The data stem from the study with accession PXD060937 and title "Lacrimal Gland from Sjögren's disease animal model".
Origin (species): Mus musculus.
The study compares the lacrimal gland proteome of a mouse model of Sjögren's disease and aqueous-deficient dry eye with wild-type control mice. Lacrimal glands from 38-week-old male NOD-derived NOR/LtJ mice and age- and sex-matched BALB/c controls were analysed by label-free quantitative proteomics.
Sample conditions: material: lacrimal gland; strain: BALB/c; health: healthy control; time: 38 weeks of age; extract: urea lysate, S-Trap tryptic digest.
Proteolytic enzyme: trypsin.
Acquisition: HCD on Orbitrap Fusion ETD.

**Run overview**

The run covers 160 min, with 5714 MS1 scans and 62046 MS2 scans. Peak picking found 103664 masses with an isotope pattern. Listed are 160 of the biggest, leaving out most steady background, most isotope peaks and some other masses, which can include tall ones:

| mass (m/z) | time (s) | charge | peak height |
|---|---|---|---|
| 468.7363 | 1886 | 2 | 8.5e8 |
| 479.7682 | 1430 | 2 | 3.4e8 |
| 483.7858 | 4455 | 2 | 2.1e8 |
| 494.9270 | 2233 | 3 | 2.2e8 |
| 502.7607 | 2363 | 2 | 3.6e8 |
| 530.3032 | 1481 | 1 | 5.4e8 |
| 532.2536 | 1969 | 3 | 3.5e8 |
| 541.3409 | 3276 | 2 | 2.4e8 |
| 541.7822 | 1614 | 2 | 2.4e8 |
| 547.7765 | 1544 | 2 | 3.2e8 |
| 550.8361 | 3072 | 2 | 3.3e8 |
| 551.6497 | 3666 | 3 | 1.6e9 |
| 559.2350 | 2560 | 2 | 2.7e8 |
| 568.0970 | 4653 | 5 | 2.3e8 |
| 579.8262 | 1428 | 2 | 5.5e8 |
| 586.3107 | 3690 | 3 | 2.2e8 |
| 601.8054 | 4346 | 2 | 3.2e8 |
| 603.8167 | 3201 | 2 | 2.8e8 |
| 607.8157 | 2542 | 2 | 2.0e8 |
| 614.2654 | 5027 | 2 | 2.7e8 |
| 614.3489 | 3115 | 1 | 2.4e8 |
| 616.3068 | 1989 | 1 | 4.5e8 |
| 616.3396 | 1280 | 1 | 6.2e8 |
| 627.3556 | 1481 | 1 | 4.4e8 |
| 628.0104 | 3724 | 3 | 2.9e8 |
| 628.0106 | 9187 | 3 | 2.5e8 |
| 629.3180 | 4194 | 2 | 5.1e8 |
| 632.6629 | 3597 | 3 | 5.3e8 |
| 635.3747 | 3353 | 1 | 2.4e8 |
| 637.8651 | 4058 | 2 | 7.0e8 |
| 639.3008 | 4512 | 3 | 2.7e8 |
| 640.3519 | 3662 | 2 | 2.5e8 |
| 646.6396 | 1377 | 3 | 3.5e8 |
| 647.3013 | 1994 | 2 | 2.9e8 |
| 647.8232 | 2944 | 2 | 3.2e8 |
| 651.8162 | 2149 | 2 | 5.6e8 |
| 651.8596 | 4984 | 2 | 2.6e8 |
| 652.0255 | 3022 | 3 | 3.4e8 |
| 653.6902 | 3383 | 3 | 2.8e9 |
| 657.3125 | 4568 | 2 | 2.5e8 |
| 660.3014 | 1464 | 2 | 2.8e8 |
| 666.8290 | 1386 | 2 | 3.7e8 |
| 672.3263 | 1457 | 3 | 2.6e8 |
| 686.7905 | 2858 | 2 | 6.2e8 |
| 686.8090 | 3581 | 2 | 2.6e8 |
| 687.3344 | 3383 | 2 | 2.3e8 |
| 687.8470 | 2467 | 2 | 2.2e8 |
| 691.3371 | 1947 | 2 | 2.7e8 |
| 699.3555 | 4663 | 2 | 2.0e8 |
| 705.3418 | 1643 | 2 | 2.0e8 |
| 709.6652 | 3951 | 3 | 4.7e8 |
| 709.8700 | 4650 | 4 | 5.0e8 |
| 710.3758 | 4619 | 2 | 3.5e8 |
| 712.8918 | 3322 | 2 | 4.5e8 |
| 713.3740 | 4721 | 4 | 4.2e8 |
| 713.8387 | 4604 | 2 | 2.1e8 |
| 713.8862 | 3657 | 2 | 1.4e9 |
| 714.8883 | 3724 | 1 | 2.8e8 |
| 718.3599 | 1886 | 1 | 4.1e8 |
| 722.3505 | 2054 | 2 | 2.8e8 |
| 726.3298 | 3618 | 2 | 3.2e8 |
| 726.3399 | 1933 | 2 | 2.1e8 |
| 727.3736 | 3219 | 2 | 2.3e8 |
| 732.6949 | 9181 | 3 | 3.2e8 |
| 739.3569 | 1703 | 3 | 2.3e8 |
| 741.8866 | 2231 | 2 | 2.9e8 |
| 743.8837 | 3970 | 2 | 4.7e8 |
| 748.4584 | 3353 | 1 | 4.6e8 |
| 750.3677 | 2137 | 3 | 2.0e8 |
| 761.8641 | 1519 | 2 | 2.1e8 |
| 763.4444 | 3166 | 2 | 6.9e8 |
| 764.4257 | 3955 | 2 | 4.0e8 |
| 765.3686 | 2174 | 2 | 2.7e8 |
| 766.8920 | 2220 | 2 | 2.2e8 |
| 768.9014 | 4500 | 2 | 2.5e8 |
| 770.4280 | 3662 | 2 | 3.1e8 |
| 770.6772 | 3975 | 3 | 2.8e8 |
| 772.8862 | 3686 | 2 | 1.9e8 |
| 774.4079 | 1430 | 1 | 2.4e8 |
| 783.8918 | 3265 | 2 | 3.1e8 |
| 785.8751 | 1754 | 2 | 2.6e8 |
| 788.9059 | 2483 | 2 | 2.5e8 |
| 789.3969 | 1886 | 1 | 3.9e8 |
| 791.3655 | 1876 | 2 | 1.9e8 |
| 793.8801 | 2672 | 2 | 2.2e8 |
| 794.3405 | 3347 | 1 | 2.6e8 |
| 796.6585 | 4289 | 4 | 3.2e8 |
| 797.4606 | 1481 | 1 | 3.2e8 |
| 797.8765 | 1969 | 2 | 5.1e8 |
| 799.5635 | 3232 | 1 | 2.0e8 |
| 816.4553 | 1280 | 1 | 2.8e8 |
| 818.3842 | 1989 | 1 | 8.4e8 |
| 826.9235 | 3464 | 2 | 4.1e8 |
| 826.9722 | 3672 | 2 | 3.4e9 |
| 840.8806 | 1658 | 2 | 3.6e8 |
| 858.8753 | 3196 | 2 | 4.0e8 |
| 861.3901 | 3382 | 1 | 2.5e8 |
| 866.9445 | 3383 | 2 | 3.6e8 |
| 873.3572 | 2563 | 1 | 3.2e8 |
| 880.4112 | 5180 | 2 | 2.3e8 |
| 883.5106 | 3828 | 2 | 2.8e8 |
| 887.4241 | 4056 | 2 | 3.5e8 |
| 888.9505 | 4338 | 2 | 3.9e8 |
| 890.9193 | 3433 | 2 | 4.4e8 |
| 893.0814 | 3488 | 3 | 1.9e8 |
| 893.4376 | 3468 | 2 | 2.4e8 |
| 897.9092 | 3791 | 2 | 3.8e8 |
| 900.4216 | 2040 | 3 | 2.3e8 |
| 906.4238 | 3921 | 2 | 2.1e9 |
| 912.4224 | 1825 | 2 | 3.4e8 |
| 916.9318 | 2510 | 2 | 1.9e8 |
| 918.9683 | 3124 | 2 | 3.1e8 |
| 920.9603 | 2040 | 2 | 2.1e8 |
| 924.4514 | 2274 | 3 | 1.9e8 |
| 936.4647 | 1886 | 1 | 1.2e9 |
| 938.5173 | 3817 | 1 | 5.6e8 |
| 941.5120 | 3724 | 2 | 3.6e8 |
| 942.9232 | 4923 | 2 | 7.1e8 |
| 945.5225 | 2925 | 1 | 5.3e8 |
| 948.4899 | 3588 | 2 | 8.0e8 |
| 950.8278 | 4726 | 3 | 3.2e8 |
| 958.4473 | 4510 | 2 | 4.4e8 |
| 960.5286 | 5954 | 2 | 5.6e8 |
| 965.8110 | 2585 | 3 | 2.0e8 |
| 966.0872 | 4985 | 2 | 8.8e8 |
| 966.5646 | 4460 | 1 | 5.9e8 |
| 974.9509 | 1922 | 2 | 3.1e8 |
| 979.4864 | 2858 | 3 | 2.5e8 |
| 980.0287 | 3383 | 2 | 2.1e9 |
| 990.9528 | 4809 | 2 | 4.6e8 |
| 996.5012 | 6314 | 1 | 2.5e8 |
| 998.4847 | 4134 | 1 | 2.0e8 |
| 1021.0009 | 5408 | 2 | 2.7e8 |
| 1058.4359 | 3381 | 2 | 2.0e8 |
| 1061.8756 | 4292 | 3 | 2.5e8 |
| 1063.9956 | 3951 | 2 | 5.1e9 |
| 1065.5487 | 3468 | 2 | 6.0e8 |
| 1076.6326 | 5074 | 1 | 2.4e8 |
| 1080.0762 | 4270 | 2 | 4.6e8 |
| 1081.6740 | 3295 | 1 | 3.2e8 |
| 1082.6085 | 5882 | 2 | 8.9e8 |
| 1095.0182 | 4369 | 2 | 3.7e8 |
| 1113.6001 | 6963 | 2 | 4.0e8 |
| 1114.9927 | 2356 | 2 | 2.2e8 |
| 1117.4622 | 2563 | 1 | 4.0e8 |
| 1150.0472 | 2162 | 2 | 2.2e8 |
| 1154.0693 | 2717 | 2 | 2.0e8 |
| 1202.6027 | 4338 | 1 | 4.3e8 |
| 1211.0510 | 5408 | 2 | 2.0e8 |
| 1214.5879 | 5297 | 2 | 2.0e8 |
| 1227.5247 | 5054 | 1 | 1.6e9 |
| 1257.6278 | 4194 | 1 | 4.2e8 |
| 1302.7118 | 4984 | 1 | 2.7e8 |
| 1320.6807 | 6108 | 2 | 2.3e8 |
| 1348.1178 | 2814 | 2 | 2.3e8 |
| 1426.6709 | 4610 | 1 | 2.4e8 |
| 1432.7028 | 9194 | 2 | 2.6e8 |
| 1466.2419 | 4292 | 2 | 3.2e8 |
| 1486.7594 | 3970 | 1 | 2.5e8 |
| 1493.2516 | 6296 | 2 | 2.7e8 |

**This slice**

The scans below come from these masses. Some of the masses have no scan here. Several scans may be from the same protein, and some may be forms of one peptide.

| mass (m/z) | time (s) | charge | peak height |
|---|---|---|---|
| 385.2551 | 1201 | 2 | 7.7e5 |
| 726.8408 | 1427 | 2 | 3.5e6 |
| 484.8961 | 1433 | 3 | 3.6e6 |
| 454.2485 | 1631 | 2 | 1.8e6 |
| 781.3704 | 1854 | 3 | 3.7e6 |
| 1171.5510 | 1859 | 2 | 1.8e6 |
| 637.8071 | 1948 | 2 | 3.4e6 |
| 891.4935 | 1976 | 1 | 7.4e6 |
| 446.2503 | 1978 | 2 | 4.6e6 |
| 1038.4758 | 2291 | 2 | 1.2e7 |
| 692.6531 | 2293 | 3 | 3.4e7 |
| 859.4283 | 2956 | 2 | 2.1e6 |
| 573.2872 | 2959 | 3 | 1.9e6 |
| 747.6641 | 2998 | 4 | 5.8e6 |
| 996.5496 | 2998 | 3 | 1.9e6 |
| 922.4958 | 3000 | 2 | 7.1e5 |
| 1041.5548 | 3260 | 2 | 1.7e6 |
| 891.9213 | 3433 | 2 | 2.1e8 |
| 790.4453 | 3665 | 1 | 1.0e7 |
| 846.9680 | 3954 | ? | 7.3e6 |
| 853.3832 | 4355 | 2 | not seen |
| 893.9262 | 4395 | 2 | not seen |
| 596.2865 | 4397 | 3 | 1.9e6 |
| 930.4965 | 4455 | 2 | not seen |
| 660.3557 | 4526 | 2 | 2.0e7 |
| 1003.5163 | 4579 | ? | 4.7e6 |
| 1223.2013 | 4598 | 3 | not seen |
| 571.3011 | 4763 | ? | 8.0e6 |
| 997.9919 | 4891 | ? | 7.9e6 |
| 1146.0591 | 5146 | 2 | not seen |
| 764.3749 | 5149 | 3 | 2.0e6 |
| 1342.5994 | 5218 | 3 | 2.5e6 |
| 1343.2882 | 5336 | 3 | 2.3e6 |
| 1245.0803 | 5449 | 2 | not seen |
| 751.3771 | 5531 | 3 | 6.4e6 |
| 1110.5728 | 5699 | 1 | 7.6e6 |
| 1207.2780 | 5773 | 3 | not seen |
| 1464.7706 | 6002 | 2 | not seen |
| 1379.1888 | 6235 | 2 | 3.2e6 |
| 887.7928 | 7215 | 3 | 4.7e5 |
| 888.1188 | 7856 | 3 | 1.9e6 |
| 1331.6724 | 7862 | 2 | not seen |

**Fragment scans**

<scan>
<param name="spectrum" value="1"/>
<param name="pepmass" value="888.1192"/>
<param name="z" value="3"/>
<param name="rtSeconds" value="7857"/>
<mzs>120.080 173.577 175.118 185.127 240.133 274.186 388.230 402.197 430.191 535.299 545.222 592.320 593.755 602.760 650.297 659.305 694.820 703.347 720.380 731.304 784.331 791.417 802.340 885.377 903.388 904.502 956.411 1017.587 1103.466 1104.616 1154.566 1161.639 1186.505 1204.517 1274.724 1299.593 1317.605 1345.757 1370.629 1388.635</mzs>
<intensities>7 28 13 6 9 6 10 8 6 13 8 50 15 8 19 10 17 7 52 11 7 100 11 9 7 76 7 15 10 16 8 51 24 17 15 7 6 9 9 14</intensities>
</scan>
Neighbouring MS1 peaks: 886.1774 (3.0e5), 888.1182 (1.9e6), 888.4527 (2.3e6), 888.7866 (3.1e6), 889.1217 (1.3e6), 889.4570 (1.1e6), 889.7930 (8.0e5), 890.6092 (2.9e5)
Best match: N(deam)GSGLDWATAETLALGSLLAQGFNVR (very strong)
Peak identities:
175.118  y1
274.186  y2
388.230  y3
535.299  y4
592.320  y5
720.380  y6
791.417  y7
904.502  y8
1017.587  y9
1104.616  y10
1161.639  y11
1274.724  y12
1345.757  y13
430.191  b5
545.222  b6
731.304  b7
802.340  b8
903.388  b9
1103.466  b11
1204.517  b12
1317.605  b13
1388.635  b14
703.347  y6-NH3
784.331  b8-H2O
885.377  b9-H2O
956.411  b10-H2O
1186.505  b12-H2O
1299.593  b13-H2O
1370.629  b14-H2O
402.197  a5
185.127  internal-LA
120.080  immonium F

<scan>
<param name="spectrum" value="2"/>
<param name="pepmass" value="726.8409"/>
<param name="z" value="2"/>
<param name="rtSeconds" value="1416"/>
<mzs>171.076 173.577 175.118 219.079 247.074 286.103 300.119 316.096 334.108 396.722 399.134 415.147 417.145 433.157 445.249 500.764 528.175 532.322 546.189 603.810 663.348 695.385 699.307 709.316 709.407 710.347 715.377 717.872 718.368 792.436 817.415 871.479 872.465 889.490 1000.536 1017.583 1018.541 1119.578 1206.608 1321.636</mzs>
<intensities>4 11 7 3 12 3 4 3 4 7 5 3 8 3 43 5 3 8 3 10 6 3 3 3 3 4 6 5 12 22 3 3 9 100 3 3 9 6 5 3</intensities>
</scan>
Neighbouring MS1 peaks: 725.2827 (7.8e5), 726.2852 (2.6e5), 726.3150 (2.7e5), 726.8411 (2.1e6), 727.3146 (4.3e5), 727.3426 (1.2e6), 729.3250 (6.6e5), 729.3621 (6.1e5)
Best match: DMVERLKQEC(mmts)R (very strong)
Peak identities:
175.118  y1
709.316  y5
1206.608  y9
603.810  y9(2+)
247.074  b2
872.465  b7
1000.536  b8
500.764  b8(2+)
219.079  a2

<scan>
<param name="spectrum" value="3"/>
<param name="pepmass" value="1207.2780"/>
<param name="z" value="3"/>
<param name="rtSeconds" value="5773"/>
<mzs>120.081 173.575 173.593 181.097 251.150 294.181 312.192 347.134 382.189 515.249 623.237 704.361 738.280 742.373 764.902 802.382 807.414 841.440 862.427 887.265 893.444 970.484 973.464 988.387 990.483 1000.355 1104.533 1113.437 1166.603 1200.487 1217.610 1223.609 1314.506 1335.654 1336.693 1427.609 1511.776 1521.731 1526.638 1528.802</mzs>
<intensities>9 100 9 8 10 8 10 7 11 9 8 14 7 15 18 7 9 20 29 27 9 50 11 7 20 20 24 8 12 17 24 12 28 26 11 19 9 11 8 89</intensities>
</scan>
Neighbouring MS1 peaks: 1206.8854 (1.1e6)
Best match: LHMVNFVEPVGLNYSMFIPTLLNQGTTAQQEK (strong)
Peak identities:
704.361  y6
862.427  y8
990.483  y9
1104.533  y10
1217.610  y11
1528.802  y14
764.902  y14(2+)
251.150  b2
382.189  b3
742.373  b6
841.440  b7
970.484  b8
1166.603  b10
1223.609  b11
1336.693  b12
807.414  b14(2+)
515.249  y4-NH3
973.464  y9-NH3
1511.776  y14-NH3
294.181  internal-IPT-H2O
312.192  internal-IPT
120.081  immonium F

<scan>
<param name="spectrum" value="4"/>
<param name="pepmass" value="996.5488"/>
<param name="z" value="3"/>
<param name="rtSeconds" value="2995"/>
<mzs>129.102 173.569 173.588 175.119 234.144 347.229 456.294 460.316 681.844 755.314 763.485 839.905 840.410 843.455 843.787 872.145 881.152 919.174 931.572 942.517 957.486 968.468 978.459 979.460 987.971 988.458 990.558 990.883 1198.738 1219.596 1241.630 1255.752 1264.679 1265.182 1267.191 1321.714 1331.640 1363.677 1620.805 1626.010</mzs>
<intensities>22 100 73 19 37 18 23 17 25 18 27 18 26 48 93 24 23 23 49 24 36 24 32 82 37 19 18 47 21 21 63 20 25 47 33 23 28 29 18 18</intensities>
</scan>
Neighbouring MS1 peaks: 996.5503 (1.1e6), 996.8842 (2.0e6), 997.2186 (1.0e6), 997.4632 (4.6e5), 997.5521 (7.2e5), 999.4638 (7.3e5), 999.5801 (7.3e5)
Best match: LVSRPPLPAPAVGIGTVHQQQHEDILSK (strong)
Peak identities:
234.144  y2
347.229  y3
460.316  y4
681.844  y11(2+)
456.294  b4
763.485  b7
931.572  b9
1198.738  b12
1255.752  b13
1264.679  b24(2+)
129.102  y1-H2O
990.558  precursor-H2O(3+)
990.883  precursor-NH3(3+)
1265.182  b24(2+) 13C

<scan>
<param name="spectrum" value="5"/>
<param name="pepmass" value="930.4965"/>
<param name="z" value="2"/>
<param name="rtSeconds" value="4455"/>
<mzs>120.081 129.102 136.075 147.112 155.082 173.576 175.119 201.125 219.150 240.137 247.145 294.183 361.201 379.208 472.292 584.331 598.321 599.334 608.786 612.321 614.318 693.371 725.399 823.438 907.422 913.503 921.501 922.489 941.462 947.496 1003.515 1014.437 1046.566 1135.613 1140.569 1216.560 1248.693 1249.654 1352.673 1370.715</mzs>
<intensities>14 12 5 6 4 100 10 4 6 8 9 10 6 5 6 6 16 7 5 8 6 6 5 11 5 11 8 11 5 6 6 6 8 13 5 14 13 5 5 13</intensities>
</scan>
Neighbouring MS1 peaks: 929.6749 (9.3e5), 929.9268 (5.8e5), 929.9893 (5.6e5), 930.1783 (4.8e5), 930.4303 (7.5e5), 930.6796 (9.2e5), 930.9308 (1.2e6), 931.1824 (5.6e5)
Best match: VFVEHIDVLENSLAFK (strong)
Peak identities:
147.112  y1
294.183  y2
921.501  y8
1135.613  y10
1248.693  y11
693.371  y12(2+)
247.145  b2
612.321  b5
725.399  b6
129.102  y1-H2O
219.150  a2
120.081  immonium F

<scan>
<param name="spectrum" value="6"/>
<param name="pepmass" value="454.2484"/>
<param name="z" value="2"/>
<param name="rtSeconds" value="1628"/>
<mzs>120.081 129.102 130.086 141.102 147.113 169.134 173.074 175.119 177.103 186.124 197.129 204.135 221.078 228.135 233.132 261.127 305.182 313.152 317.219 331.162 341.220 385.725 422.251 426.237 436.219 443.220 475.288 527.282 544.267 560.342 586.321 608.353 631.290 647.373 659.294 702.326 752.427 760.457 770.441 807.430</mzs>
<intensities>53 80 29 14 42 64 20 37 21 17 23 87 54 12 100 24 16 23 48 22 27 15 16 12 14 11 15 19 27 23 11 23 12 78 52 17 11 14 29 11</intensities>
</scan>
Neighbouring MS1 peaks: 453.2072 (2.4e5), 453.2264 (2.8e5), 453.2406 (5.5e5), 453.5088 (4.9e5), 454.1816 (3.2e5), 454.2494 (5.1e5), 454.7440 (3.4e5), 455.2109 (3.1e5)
Best match: M(ox)LSGSVIGK (very strong)
Peak identities:
147.113  y1
204.135  y2
317.219  y3
560.342  y6
647.373  y7
760.457  y8
261.127  b2
129.102  y1-H2O
130.086  y1-NH3
186.124  y2-H2O
197.129  b2-CH4SO
527.282  b6-CH4SO
233.132  a2
422.251  precursor-CH4SO(2+)
331.162  internal-SGSV

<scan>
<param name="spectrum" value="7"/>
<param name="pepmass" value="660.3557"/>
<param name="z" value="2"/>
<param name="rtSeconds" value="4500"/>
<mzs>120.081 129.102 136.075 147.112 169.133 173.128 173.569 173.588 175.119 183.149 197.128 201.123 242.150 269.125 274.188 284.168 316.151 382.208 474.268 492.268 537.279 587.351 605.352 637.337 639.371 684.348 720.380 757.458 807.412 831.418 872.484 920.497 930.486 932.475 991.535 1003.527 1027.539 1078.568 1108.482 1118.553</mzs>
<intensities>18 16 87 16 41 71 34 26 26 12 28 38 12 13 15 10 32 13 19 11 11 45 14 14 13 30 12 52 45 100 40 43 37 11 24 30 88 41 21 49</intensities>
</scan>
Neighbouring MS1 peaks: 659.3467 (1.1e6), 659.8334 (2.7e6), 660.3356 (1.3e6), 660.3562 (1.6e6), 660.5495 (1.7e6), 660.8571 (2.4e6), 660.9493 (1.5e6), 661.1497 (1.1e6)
Best match: QISAM(ox)ELSLRR (moderate)
Peak identities:
175.119  y1
920.497  y7
991.535  y8
1078.568  y9
242.150  b2
382.208  b4-H2O
Probably co-isolated: SLDMDGIIAEVR/2 at m/z 659.84, with b2 201.123, y2 274.188, b3 316.151, y4 474.268, y5 587.351, y7 757.458, y8 872.484, y9 1003.527, y10 1118.553

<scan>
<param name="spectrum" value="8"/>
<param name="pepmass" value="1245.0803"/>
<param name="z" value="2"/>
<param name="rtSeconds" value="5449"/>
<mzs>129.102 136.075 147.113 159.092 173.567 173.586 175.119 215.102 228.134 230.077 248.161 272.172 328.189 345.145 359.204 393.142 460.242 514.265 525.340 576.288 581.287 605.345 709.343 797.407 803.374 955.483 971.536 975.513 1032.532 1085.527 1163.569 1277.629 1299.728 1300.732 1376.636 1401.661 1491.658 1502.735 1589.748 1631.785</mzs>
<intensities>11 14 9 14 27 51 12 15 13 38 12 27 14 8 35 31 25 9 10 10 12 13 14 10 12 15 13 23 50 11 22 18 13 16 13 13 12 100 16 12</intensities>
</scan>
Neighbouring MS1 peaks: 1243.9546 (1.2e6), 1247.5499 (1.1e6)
Best match: DVIWSQEEPQNMGPWSFVSPR (very strong)
Peak identities:
175.119  y1
272.172  y2
359.204  y3
605.345  y5
975.513  y8
1032.532  y9
1163.569  y10
1277.629  y11
1502.735  y13
1631.785  y14
215.102  b2
328.189  b3
514.265  b4
345.145  internal-SQE
159.092  immonium W

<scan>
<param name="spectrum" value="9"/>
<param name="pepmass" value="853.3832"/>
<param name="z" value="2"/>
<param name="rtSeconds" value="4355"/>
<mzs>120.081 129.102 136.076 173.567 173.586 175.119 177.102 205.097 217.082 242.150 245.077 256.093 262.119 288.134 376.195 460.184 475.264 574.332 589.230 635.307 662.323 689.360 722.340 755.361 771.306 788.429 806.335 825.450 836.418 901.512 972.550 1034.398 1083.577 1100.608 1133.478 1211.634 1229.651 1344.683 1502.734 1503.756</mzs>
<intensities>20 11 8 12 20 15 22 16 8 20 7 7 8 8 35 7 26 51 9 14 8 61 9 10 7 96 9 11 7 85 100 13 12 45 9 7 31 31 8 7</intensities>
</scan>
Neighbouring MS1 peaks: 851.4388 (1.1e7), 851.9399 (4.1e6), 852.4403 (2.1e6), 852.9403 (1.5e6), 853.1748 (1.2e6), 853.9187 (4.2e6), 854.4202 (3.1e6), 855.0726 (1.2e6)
Best match: IQLAM(ox)VC(mmts)YSPDFEK (strong)
Peak identities:
635.307  y5
722.340  y6
1034.398  y8
1133.478  y9
242.150  b2
129.102  y1-H2O
120.081  immonium F
136.076  immonium Y
Probably co-isolated: GFGTDEQAIVDVVSNR/2 at m/z 853.92, with y1 175.119, b2 205.097, b3 262.119, y3 376.195, y4 475.264, y5 574.332, y6 689.360, y7 788.429, b8 806.335, y8 901.512, y9 972.550, y10 1100.608, y11 1229.651, y12 1344.683

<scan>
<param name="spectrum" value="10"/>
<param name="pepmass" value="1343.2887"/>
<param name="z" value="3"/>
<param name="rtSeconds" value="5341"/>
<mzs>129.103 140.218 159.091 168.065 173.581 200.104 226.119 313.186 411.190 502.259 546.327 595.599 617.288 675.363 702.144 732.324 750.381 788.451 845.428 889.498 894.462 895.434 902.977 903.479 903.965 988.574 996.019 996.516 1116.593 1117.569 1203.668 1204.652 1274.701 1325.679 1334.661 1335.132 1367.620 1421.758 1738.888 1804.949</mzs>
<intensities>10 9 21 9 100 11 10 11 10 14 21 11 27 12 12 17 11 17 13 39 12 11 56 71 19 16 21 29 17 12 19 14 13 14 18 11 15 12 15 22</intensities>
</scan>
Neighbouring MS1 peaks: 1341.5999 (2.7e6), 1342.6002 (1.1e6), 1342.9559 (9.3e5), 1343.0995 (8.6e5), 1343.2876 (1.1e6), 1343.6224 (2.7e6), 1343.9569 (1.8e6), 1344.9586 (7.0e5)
Best match: QAIDDDC(mmts)NQTGQMTAGLLDWPQGTFASQVTLEGDKVK at M+1 (strong)
Peak identities:
546.327  y5
675.363  y6
788.451  y7
889.498  y8
988.574  y9
1203.668  y11
1274.701  y12
1421.758  y13
1804.949  y17
902.977  y17(2+)
996.019  y18(2+)
200.104  b2
313.186  b3
129.103  y1-H2O
894.462  y17-NH3(2+)
411.190  b4-NH3
226.119  internal-PQ
159.091  immonium W
903.479  y17(2+) 13C
996.516  y18(2+) 13C

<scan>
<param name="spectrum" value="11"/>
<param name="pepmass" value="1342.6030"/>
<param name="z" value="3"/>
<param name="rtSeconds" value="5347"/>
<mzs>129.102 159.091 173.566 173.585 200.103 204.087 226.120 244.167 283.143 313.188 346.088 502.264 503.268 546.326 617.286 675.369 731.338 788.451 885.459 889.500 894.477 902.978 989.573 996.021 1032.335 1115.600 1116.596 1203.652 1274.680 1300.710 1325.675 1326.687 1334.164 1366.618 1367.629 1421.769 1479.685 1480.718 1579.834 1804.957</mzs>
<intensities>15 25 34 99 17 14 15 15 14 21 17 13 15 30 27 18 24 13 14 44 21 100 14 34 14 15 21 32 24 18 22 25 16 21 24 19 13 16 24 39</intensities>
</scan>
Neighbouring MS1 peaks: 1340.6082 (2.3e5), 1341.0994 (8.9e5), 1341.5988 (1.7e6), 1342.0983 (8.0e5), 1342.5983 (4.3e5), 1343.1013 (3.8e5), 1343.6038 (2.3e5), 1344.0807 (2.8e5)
Best match: (pyro)-QAIDDDC(mmts)NQTGQM(ox)TAGLLDWPQGTFASQVTLEGDKVK (strong)
Peak identities:
546.326  y5
675.369  y6
788.451  y7
889.500  y8
1203.652  y11
1421.769  y13
1579.834  y15
1804.957  y17
902.978  y17(2+)
996.021  y18(2+)
1032.335  b9
129.102  y1-H2O
226.120  internal-PQ
283.143  internal-PQG
346.088  internal-DDD
159.091  immonium W

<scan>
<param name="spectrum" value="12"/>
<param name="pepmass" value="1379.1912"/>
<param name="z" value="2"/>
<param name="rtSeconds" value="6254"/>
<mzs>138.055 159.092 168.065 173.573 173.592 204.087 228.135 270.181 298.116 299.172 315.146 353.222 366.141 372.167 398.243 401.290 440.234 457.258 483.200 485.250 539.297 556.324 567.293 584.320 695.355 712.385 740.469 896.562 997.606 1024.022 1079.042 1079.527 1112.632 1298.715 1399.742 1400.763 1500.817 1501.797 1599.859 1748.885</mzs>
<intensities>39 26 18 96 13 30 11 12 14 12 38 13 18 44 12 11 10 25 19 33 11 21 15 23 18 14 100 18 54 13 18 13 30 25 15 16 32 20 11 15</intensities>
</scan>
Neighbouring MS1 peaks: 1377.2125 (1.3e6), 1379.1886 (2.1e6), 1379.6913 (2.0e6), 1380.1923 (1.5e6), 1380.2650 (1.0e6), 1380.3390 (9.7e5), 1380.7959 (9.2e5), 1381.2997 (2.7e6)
Best match: WQGLVQPEAC(mmts)VTTWDTGVPLELLR (very strong)
Peak identities:
401.290  y3
740.469  y6
896.562  y8
997.606  y9
1112.632  y10
1298.715  y11
1399.742  y12
1500.817  y13
1599.859  y14
1748.885  y15
315.146  b2
372.167  b3
485.250  b4
584.320  b5
712.385  b6
1079.042  y19-NH3(2+)
298.116  b2-NH3
567.293  b5-NH3
695.355  b6-NH3
457.258  a4
556.324  a5
228.135  internal-VQ
270.181  internal-GLV
299.172  internal-QGL
398.243  internal-QGLV
159.092  immonium W

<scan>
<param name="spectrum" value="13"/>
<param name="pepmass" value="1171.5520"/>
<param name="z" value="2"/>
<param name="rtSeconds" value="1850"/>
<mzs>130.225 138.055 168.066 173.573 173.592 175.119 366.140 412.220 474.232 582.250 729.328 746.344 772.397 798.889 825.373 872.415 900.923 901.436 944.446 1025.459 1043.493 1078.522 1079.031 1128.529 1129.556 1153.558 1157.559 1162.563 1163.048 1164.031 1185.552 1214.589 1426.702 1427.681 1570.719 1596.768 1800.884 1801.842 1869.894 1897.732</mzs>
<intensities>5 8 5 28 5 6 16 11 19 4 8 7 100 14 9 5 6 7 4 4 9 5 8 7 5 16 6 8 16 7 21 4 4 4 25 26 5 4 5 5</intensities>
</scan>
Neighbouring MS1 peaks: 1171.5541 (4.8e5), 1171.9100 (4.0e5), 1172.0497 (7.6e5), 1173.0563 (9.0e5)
Best match: GEAGNIGFP(ox)GP(ox)KGPSGDP(ox)GKP(ox)GER (weak)
Peak identities:
175.119  y1
474.232  y4
772.397  y7
944.446  y9
1128.529  y11
1185.552  y12
1426.702  y14
1596.768  y16
798.889  y16(2+)
872.415  y17(2+)
1800.884  y18
900.923  y18(2+)
1078.522  y22(2+)
746.344  b8
1157.559  b12
1214.589  b13
1570.719  b17
582.250  b7-NH3
729.328  b8-NH3
1162.563  precursor-H2O(2+)
1163.048  precursor-NH3(2+)
412.220  internal-P(ox)GP(ox)K
1079.031  y22(2+) 13C

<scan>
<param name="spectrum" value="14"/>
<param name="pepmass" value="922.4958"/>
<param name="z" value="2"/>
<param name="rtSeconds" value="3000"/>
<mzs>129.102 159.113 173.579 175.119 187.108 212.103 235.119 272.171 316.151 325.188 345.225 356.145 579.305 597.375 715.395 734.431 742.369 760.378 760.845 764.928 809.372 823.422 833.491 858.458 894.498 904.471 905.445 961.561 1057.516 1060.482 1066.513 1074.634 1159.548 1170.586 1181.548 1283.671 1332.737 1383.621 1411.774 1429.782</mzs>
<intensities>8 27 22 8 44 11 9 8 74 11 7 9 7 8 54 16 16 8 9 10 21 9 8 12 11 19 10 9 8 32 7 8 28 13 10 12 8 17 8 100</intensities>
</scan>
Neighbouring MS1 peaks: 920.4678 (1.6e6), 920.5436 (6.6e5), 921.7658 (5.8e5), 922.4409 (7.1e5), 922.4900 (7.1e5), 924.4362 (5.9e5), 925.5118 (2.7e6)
Best match: SVEVPEELQVHSHLLK (very strong)
Peak identities:
597.375  y5
734.431  y6
961.561  y8
1074.634  y9
1332.737  y11
1429.782  y12
715.395  y12(2+)
764.928  y13(2+)
187.108  b2
316.151  b3
129.102  y1-H2O
1411.774  y12-H2O
159.113  a2
356.145  internal-PEE
Probably co-isolated: IMDPNIVGNEHYDVAR/2 at m/z 921.94, with y1 175.119, y3 345.225, y6 760.378, y9 1060.482, y10 1159.548

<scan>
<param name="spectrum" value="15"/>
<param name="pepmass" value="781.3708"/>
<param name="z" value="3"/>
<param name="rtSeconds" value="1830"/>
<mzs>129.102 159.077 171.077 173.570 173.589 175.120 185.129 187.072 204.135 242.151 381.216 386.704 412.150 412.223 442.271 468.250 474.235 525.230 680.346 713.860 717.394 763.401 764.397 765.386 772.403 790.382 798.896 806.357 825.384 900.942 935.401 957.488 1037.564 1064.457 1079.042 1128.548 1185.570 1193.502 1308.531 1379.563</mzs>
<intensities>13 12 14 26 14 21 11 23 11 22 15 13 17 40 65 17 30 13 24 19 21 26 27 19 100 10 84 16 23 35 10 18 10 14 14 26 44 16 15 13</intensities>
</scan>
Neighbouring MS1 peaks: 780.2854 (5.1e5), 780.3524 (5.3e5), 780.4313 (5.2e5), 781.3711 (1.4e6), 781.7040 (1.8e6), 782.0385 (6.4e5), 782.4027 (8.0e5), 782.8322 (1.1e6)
Best match: GEAGNIGFP(ox)GP(ox)KGPSGDP(ox)GKP(ox)GER (weak)
Peak identities:
175.120  y1
474.235  y4
772.403  y7
386.704  y7(2+)
1128.548  y11
1185.570  y12
713.860  y14(2+)
798.896  y16(2+)
900.942  y18(2+)
957.488  y19(2+)
187.072  b2
790.382  y16-NH3(2+)
412.150  b5-NH3
525.230  b6-NH3
159.077  a2
242.151  internal-P(ox)K
412.223  internal-P(ox)GP(ox)K

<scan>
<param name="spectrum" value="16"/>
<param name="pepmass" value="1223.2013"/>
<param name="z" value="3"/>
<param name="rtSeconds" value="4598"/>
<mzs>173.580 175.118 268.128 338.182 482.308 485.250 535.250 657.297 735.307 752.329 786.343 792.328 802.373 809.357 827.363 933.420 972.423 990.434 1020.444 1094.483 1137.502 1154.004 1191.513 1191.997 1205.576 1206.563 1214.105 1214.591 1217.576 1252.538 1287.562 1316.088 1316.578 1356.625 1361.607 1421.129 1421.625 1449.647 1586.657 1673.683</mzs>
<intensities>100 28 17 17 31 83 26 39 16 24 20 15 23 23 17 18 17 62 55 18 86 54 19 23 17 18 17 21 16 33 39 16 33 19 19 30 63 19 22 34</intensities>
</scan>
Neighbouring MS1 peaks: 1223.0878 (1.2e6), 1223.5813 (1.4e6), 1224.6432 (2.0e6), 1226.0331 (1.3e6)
Best match: GSQGSQGPAGPP(ox)GPP(ox)GPP(ox)GPP(ox)GVSGGGYDFGFEGDFYR (very weak)
Peak identities:
175.118  y1
338.182  y2
485.250  y3
657.297  y5
786.343  y6
933.420  y7
990.434  y8
1137.502  y9
1252.538  y10
1586.657  y14
1673.683  y15
1020.444  y19(2+)
1154.004  y22(2+)
1287.562  y25(2+)
1316.088  y26(2+)
1421.129  y28(2+)
1449.647  y29(2+)
827.363  b10
1094.483  b13
1361.607  b16
972.423  y8-H2O
752.329  b9-H2O
809.357  b10-H2O
268.128  internal-GPP(ox)
535.250  internal-PP(ox)GPP(ox)G
1421.625  y28(2+) 13C

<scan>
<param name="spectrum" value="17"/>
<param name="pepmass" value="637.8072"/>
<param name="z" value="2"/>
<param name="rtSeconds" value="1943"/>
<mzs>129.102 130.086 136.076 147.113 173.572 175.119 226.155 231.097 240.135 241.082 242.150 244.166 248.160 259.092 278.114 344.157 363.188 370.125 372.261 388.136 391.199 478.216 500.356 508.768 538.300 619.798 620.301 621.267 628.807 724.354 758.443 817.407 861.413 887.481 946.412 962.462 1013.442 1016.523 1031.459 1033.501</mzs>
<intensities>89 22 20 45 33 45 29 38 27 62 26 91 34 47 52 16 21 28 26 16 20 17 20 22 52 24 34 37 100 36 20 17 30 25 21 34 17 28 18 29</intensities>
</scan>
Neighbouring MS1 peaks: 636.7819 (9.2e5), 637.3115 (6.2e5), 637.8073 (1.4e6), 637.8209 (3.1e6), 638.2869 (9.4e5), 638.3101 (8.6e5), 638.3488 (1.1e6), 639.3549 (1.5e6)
Best match: EEEEEEKKPK (very strong)
Peak identities:
147.113  y1
244.166  y2
372.261  y3
500.356  y4
758.443  y6
887.481  y7
1016.523  y8
508.768  y8(2+)
259.092  b2
388.136  b3
1031.459  b8
129.102  y1-H2O
130.086  y1-NH3
226.155  y2-H2O
241.082  b2-H2O
370.125  b3-H2O
1013.442  b8-H2O
231.097  a2
628.807  precursor-H2O(2+)

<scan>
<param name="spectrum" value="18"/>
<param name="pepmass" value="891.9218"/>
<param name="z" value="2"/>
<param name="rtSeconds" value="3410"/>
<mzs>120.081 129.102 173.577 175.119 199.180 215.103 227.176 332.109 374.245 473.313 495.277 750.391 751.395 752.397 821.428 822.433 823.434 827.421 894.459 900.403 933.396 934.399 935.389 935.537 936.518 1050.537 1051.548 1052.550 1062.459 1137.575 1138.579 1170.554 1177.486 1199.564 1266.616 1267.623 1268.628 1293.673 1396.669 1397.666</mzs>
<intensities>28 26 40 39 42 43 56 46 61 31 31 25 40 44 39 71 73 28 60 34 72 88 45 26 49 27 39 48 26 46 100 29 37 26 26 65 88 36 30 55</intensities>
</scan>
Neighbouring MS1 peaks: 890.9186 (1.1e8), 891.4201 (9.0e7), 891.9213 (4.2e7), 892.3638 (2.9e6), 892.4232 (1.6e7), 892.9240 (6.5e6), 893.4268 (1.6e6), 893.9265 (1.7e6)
Best match: GEVTESTETNYAPVASK (weak)
Peak identities:
1267.623  y12
1396.669  y13
934.399  b9
129.102  y1-H2O
1268.628  y12 13C

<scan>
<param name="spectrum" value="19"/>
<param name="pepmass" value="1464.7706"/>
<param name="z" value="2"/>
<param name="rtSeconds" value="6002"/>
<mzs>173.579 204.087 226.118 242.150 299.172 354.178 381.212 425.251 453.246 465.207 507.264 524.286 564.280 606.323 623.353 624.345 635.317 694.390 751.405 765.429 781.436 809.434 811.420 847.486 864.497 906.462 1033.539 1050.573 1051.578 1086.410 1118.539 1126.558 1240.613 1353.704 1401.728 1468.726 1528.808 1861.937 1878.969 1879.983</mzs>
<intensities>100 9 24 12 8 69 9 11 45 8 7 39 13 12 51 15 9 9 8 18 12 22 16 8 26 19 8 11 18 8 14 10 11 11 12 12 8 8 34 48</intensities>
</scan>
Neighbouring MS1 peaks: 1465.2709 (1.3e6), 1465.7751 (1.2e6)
Best match: IQPQQVAVWPTLVDINSLDSLTEAYK (strong)
Peak identities:
381.212  y3
811.420  y7
1126.558  y10
1240.613  y11
1353.704  y12
1468.726  y13
1878.969  y17
242.150  b2
694.390  b6
765.429  b7
864.497  b8
1050.573  b9
1861.937  y17-NH3
1033.539  b9-NH3
299.172  internal-QVA
354.178  internal-QPQ
453.246  internal-PQQV
524.286  internal-PQQVA
623.353  internal-PQQVAV
1879.983  y17 13C

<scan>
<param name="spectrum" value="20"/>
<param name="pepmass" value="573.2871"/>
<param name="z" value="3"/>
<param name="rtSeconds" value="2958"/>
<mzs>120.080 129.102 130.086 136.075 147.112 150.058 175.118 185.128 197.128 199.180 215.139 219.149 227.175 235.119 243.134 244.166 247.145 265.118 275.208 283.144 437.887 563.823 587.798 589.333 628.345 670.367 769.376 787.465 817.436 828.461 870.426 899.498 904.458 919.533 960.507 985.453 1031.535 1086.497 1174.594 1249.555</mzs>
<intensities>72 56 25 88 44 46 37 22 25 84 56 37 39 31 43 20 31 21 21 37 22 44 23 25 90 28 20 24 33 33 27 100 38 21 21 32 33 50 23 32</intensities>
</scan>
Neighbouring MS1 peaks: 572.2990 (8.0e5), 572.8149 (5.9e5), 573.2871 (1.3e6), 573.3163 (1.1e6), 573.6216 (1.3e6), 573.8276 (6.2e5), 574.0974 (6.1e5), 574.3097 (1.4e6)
Best match: LLLEYTDTSYEDKK (very strong)
Peak identities:
147.112  y1
275.208  y2
769.376  y6
870.426  y7
985.453  y8
1086.497  y9
1249.555  y10
227.175  b2
129.102  y1-H2O
130.086  y1-NH3
199.180  a2
136.075  immonium Y

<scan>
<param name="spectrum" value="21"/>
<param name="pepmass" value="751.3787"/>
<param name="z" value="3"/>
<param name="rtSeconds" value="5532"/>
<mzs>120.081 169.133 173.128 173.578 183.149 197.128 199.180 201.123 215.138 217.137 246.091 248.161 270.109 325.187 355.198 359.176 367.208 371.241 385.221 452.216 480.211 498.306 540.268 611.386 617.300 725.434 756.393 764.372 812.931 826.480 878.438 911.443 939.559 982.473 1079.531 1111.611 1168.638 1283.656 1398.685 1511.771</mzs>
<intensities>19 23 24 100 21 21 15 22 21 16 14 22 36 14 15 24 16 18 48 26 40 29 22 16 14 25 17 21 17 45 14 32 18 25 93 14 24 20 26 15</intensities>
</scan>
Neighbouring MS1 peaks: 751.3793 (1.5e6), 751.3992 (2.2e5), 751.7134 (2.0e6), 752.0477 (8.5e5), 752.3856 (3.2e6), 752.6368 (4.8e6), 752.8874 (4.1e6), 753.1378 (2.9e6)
Best match: DGPLNMILDDGGDLTNLIHTK (very strong)
Peak identities:
248.161  y2
385.221  y3
498.306  y4
611.386  y5
725.434  y6
826.480  y7
939.559  y8
1111.611  y10
1168.638  y11
1283.656  y12
1398.685  y13
1511.771  y14
756.393  y14(2+)
812.931  y15(2+)
878.438  y16(2+)
270.109  b3
367.208  y3-H2O
480.211  b5-NH3
197.128  internal-LT-H2O
215.138  internal-LT
246.091  internal-NM
325.187  internal-PLN
359.176  internal-LNM

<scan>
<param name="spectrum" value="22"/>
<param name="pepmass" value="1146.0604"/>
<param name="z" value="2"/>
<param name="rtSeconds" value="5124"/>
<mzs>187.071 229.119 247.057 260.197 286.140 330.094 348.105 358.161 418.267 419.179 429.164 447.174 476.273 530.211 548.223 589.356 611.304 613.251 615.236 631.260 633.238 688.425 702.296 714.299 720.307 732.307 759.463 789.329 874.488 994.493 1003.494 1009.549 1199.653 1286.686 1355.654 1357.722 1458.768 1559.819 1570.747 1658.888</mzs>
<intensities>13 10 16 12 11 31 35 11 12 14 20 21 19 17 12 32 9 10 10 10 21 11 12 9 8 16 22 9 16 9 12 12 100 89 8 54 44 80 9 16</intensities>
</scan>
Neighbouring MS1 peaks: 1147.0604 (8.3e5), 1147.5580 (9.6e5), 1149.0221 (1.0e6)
Best match: GEVPC(mmts)TVTTASPLDDAVLSELK (very strong)
Peak identities:
260.197  y2
476.273  y4
589.356  y5
688.425  y6
759.463  y7
874.488  y8
1199.653  y11
1286.686  y12
1357.722  y13
1458.768  y14
1559.819  y15
1658.888  y16
1003.494  y19(2+)
187.071  b2
286.140  b3
633.238  b6
732.307  b7
994.493  y19-H2O(2+)
714.299  b7-H2O
229.119  internal-EV
247.057  internal-PC(mmts)
330.094  internal-PC(mmts)T-H2O
348.105  internal-PC(mmts)T
447.174  internal-VPC(mmts)T
548.223  internal-PC(mmts)TVT
611.304  internal-PLDDAV

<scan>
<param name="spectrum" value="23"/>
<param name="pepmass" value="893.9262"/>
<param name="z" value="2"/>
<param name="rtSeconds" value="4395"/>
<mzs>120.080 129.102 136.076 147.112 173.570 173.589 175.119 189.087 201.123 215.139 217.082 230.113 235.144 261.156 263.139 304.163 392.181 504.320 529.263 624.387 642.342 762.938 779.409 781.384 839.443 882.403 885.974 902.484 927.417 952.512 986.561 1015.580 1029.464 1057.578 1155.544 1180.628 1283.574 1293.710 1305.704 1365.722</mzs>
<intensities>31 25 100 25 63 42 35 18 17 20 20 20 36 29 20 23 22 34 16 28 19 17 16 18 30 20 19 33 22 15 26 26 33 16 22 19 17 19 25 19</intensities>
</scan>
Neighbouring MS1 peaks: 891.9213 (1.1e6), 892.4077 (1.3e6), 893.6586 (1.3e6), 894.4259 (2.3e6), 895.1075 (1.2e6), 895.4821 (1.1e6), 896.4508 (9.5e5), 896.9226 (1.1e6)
Best match: TDYDNYIMFHLINK (strong)
Peak identities:
147.112  y1
261.156  y2
624.387  y5
902.484  y7
1015.580  y8
217.082  b2
129.102  y1-H2O
189.087  a2
529.263  internal-IMFH
120.080  immonium F
136.076  immonium Y

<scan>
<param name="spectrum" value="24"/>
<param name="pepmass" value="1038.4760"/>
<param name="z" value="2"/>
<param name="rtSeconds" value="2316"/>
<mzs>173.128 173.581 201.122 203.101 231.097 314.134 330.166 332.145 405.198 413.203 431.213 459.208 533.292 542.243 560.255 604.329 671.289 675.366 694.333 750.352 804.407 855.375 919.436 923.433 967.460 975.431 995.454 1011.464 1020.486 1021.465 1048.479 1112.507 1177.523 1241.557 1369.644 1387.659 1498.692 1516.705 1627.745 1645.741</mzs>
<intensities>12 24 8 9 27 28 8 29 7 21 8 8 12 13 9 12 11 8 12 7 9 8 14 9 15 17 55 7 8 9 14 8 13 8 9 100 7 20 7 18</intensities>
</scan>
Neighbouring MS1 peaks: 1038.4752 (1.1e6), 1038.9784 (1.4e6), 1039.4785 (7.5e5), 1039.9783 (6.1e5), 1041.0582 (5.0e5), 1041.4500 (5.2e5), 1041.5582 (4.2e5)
Best match: TETVEEPLEEDEAAKEEK (very strong)
Peak identities:
405.198  y3
533.292  y4
604.329  y5
675.366  y6
804.407  y7
919.436  y8
1048.479  y9
1177.523  y10
1387.659  y12
694.333  y12(2+)
1516.705  y13
1645.741  y14
923.433  y16(2+)
231.097  b2
332.145  b3
431.213  b4
560.255  b5
1369.644  y12-H2O
1498.692  y13-H2O
1627.745  y14-H2O
314.134  b3-H2O
413.203  b4-H2O
542.243  b5-H2O
671.289  b6-H2O
203.101  a2
173.128  internal-TV-CO
201.122  internal-TV
330.166  internal-ETV
459.208  internal-ETVE

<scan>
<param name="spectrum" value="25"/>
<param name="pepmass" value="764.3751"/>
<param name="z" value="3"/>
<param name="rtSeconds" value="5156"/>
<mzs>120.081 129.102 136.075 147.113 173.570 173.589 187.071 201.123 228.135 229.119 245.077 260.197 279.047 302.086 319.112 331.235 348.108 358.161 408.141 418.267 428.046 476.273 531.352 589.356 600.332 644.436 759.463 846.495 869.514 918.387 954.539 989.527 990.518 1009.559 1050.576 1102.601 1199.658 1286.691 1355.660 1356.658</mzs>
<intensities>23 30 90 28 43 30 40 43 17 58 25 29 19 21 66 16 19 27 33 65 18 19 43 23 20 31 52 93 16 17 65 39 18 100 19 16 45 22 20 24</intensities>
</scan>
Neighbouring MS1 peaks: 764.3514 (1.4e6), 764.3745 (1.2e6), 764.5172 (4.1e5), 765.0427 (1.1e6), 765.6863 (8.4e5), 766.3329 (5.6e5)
The same neutral mass as scan 22, at another charge. Shared peaks include that scan's b2, y2, y4, y5, y7, y11 and y12.
Best match: GEVPC(mmts)TVTTASPLDDAVLSELK (strong)
Peak identities:
147.113  y1
260.197  y2
476.273  y4
589.356  y5
759.463  y7
989.527  y9
1102.601  y10
1199.658  y11
600.332  y11(2+)
1286.691  y12
187.071  b2
129.102  y1-H2O
348.108  internal-PC(mmts)T

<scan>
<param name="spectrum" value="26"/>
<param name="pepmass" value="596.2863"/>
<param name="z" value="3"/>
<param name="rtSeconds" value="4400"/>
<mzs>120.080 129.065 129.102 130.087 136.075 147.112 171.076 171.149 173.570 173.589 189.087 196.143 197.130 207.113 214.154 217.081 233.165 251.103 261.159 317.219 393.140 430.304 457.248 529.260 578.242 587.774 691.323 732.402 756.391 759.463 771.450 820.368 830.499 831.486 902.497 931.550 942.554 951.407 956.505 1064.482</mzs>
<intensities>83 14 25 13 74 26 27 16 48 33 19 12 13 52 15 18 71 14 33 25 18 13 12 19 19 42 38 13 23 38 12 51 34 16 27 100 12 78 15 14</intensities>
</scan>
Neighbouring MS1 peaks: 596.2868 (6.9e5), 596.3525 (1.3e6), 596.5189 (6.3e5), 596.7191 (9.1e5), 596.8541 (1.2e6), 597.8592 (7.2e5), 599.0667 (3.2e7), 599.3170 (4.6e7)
The same neutral mass as scan 23, in a different charge state and at about the same time. Recurring here: that scan's b2, y1, y2 and y7.
Best match: TDYDNYIMFHLINK (strong)
Peak identities:
147.112  y1
261.159  y2
771.450  y6
902.497  y7
217.081  b2
129.102  y1-H2O
130.087  y1-NH3
189.087  a2
393.140  internal-YDN
529.260  internal-IMFH
120.080  immonium F
136.075  immonium Y
Probably co-isolated: LFTAESLIGLK/2 at m/z 596.35, with y3 317.219, y4 430.304, y7 759.463, y8 830.499, y9 931.550

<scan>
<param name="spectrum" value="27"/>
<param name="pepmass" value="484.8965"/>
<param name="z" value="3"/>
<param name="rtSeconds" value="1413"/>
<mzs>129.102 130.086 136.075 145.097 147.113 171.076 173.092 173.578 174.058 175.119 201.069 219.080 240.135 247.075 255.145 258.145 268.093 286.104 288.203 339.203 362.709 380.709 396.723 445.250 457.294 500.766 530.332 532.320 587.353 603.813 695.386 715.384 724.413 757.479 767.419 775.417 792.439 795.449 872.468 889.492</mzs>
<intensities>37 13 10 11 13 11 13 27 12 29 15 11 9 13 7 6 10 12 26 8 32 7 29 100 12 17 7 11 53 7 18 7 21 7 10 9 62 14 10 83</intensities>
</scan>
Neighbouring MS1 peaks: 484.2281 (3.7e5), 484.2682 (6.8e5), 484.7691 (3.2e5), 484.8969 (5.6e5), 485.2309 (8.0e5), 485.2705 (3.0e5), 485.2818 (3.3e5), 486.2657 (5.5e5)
Same neutral mass as scan 2, at another charge and at about the same time. Recurring here: that scan's b2, b7, b8(2+), y1 and y9(2+).
Best match: DMVERLKQEC(mmts)R (strong)
Peak identities:
175.119  y1
603.813  y9(2+)
247.075  b2
872.468  b7
500.766  b8(2+)
219.080  a2

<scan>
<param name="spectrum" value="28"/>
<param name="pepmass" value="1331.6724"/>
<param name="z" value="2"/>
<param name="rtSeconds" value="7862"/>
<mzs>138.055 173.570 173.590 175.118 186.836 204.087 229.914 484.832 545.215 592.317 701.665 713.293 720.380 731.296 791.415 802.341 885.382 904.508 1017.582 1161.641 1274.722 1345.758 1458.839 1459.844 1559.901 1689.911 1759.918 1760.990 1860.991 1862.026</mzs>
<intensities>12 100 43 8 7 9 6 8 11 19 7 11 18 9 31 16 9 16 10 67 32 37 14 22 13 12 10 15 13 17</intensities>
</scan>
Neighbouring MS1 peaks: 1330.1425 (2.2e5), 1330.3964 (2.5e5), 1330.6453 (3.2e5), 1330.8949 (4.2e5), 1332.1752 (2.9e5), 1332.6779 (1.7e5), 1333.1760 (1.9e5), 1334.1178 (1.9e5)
Same neutral mass as scan 1, in a different charge state and at about the same time. Shared peaks include scan 1's y5, y6, y7, y8, y9, y11, y12 and y13.
Best match: N(deam)GSGLDWATAETLALGSLLAQGFNVR (strong)
Peak identities:
175.118  y1
592.317  y5
720.380  y6
791.415  y7
904.508  y8
1017.582  y9
1161.641  y11
1274.722  y12
1345.758  y13
1458.839  y14
1559.901  y15
1860.991  y18
545.215  b6
731.296  b7
802.341  b8
713.293  b7-H2O
885.382  b9-H2O
1459.844  y14 13C

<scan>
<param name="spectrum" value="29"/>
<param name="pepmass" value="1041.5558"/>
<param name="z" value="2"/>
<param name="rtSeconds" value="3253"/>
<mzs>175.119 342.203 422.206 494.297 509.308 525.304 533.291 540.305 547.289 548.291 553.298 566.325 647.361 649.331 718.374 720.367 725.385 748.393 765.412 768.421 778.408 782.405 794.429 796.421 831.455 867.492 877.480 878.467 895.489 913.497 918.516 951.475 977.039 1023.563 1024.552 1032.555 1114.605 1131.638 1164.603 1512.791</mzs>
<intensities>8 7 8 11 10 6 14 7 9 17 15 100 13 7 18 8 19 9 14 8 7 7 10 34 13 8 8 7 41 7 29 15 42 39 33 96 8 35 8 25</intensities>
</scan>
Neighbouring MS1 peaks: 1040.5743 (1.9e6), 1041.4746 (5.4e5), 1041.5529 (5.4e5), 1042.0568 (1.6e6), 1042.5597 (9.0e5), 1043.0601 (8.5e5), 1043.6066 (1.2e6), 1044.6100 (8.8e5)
Best match: EGPVGLP(ox)GIDGRPGPIGPAGPR (very weak)
Peak identities:
175.119  y1
918.516  y10
1131.638  y12
566.325  y12(2+)
765.412  y16(2+)
977.039  y21(2+)
553.298  b6
951.475  b10
1164.603  b12
1114.605  y12-NH3
1512.791  y16-NH3
422.206  b5-H2O
525.304  a6
1032.555  precursor-H2O(2+)

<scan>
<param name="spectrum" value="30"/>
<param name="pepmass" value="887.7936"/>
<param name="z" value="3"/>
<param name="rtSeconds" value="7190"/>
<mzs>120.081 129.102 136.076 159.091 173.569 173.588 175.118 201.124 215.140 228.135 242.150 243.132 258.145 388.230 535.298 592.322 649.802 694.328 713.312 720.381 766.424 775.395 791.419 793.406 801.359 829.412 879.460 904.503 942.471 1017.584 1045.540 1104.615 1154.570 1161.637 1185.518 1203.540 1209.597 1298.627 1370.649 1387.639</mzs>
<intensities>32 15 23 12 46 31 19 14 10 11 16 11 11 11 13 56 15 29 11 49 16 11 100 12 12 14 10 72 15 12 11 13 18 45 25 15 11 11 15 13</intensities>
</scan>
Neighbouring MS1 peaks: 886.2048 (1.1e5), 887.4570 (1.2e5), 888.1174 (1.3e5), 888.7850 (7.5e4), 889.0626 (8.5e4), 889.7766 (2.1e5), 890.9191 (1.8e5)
Compared with scan 28, the neutral mass is about 0.97 Da lighter. Shared peaks include that scan's y1, y5, y6, y7, y8, y9 and y11. Shifted by that mass: that scan's b8 to 801.359.
Best match: NGSGLDWATAETLALGSLLAQGFNVR (very strong)
Peak identities:
175.118  y1
388.230  y3
535.298  y4
592.322  y5
720.381  y6
791.419  y7
904.503  y8
1017.584  y9
1104.615  y10
1161.637  y11
801.359  b8
1203.540  b12
1387.639  b14
1185.518  b12-H2O
1298.627  b13-H2O
1370.649  b14-NH3
201.124  internal-SL
215.140  internal-TL
242.150  internal-ALG
258.145  internal-SGL
120.081  immonium F
159.091  immonium W

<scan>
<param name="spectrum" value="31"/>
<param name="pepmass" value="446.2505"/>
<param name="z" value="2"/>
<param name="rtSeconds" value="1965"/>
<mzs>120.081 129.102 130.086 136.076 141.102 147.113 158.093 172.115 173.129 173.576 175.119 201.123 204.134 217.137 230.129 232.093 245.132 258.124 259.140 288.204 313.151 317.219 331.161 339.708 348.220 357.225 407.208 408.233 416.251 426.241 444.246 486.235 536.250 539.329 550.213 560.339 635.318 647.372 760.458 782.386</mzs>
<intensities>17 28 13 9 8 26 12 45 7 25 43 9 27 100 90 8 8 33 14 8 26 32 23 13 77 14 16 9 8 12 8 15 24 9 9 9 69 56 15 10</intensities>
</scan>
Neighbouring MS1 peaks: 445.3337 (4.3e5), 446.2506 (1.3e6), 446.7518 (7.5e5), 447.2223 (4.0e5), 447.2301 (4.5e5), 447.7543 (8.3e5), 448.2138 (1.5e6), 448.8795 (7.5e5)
Against scan 6, this peptide measures about 16.00 Da lighter. The peaks in common include scan 6's y1, y2, y3, y6, y7 and y8. Moved by the same mass: scan 6's b2 to 245.132.
Best match: MLSGSVIGK (very strong)
Peak identities:
147.113  y1
204.134  y2
317.219  y3
560.339  y6
647.372  y7
760.458  y8
245.132  b2
129.102  y1-H2O
130.086  y1-NH3
217.137  a2
232.093  internal-SGS
331.161  internal-SGSV

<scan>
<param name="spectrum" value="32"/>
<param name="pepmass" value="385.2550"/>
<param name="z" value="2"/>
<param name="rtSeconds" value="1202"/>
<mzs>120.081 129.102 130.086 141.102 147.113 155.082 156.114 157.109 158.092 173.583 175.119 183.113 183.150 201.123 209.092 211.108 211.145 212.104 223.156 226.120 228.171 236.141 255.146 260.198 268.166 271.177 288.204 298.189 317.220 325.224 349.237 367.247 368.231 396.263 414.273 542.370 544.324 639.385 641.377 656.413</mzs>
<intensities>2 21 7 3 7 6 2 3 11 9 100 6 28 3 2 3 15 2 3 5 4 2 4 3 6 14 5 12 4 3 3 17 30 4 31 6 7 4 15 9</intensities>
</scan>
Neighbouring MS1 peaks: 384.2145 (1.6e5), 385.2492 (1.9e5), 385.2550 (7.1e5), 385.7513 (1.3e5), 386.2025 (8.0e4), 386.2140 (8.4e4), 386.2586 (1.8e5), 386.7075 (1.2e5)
Best match: no reliable match

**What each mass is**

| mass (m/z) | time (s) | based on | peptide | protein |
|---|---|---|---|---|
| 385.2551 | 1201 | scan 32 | unassigned | - |
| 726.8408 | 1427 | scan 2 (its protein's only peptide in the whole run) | DMVERLKQEC(mmts)R | Cep83 (rests on one peptide) |
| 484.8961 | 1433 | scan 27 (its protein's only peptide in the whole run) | DMVERLKQEC(mmts)R | Cep83 (rests on one peptide) |
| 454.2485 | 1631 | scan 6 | M(ox)LSGSVIGK | Esp15 |
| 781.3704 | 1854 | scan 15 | GEAGNIGFP(ox)GP(ox)KGPSGDP(ox)GKP(ox)GER (only a guess) | Col1a2, if the peptide is right |
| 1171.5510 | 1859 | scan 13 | GEAGNIGFP(ox)GP(ox)KGPSGDP(ox)GKP(ox)GER (only a guess) | Col1a2, if the peptide is right |
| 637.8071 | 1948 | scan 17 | EEEEEEKKPK | Hsp90b1 |
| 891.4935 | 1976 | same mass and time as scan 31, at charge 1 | MLSGSVIGK | Esp15 |
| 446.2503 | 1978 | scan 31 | MLSGSVIGK | Esp15 |
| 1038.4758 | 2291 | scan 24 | TETVEEPLEEDEAAKEEK | Hsp90b1 |
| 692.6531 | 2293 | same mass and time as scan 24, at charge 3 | TETVEEPLEEDEAAKEEK | Hsp90b1 |
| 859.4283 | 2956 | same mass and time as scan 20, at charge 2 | LLLEYTDTSYEDKK | Gstm2 |
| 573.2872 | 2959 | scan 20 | LLLEYTDTSYEDKK | Gstm2 |
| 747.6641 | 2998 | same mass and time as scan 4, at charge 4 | LVSRPPLPAPAVGIGTVHQQQHEDILSK | Dhtkd1 |
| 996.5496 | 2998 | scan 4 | LVSRPPLPAPAVGIGTVHQQQHEDILSK | Dhtkd1 |
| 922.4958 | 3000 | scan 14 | SVEVPEELQVHSHLLK | Dhtkd1 |
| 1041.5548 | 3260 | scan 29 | EGPVGLP(ox)GIDGRPGPIGPAGPR (only a guess) | Col1a2, if the peptide is right |
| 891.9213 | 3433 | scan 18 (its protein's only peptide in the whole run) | GEVTESTETNYAPVASK (uncertain) | Tulp2, if the peptide is right (rests on one peptide) |
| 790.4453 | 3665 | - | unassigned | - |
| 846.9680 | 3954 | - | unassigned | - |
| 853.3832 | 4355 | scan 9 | IQLAM(ox)VC(mmts)YSPDFEK | Gstm2 |
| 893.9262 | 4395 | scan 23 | TDYDNYIMFHLINK | Mup5 |
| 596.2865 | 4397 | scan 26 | TDYDNYIMFHLINK | Mup5 |
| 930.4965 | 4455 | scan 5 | VFVEHIDVLENSLAFK | Mup5 |
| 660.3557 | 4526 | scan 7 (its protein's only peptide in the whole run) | QISAM(ox)ELSLRR (uncertain) | Kif27, if the peptide is right (rests on one peptide) |
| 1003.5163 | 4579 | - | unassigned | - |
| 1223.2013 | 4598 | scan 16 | GSQGSQGPAGPP(ox)GPP(ox)GPP(ox)GPP(ox)GVSGGGYDFGFEGDFYR (only a guess) | Col1a2, if the peptide is right |
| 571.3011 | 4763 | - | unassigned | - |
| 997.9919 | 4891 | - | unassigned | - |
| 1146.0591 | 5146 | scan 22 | GEVPC(mmts)TVTTASPLDDAVLSELK | Atp5po |
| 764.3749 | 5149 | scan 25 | GEVPC(mmts)TVTTASPLDDAVLSELK | Atp5po |
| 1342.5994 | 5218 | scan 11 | (pyro)-QAIDDDC(mmts)NQTGQM(ox)TAGLLDWPQGTFASQVTLEGDKVK | Etfb |
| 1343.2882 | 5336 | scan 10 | QAIDDDC(mmts)NQTGQMTAGLLDWPQGTFASQVTLEGDKVK at M+1 | Etfb |
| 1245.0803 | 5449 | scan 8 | DVIWSQEEPQNMGPWSFVSPR | Dhtkd1 |
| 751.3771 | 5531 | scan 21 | DGPLNMILDDGGDLTNLIHTK | Ahcy |
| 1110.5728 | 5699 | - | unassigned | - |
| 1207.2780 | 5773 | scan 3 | LHMVNFVEPVGLNYSMFIPTLLNQGTTAQQEK | Acox1 |
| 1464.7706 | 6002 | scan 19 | IQPQQVAVWPTLVDINSLDSLTEAYK | Acox1 |
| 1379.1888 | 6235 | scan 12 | WQGLVQPEAC(mmts)VTTWDTGVPLELLR | Dhtkd1 |
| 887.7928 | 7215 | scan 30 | NGSGLDWATAETLALGSLLAQGFNVR | Dhtkd1 |
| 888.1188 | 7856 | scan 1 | N(deam)GSGLDWATAETLALGSLLAQGFNVR | Dhtkd1 |
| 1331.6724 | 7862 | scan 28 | N(deam)GSGLDWATAETLALGSLLAQGFNVR | Dhtkd1 |

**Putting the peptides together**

- Scans 1, 4, 8, 12, 14, 28 and 30: 5 peptides of 2-oxoadipate dehydrogenase complex component E1 (Dhtkd1, A2ATU0). These scans cover residues 510-533, 539-554, 566-591, 859-879 and 890-917 of its 921 residues.
- Scans 3 and 19: 2 peptides of Peroxisomal acyl-coenzyme A oxidase 1 (Acox1, Q9R0H0). These scans cover residues 91-122 and 463-488 of its 661 residues.
- Scans 5, 23 and 26: 2 peptides of Major urinary protein 5 (Mup5, P11591). These scans cover residues 58-73 and 113-126 of its 180 residues.
- Scans 9 and 20: 2 peptides of Glutathione S-transferase Mu 2 (Gstm2, P15626). These scans cover residues 19-32 and 109-122 of its 218 residues.
- Scans 17 and 24: 2 peptides of Endoplasmin (Hsp90b1, P08113). These scans cover residues 286-303 and 313-322 of its 802 residues.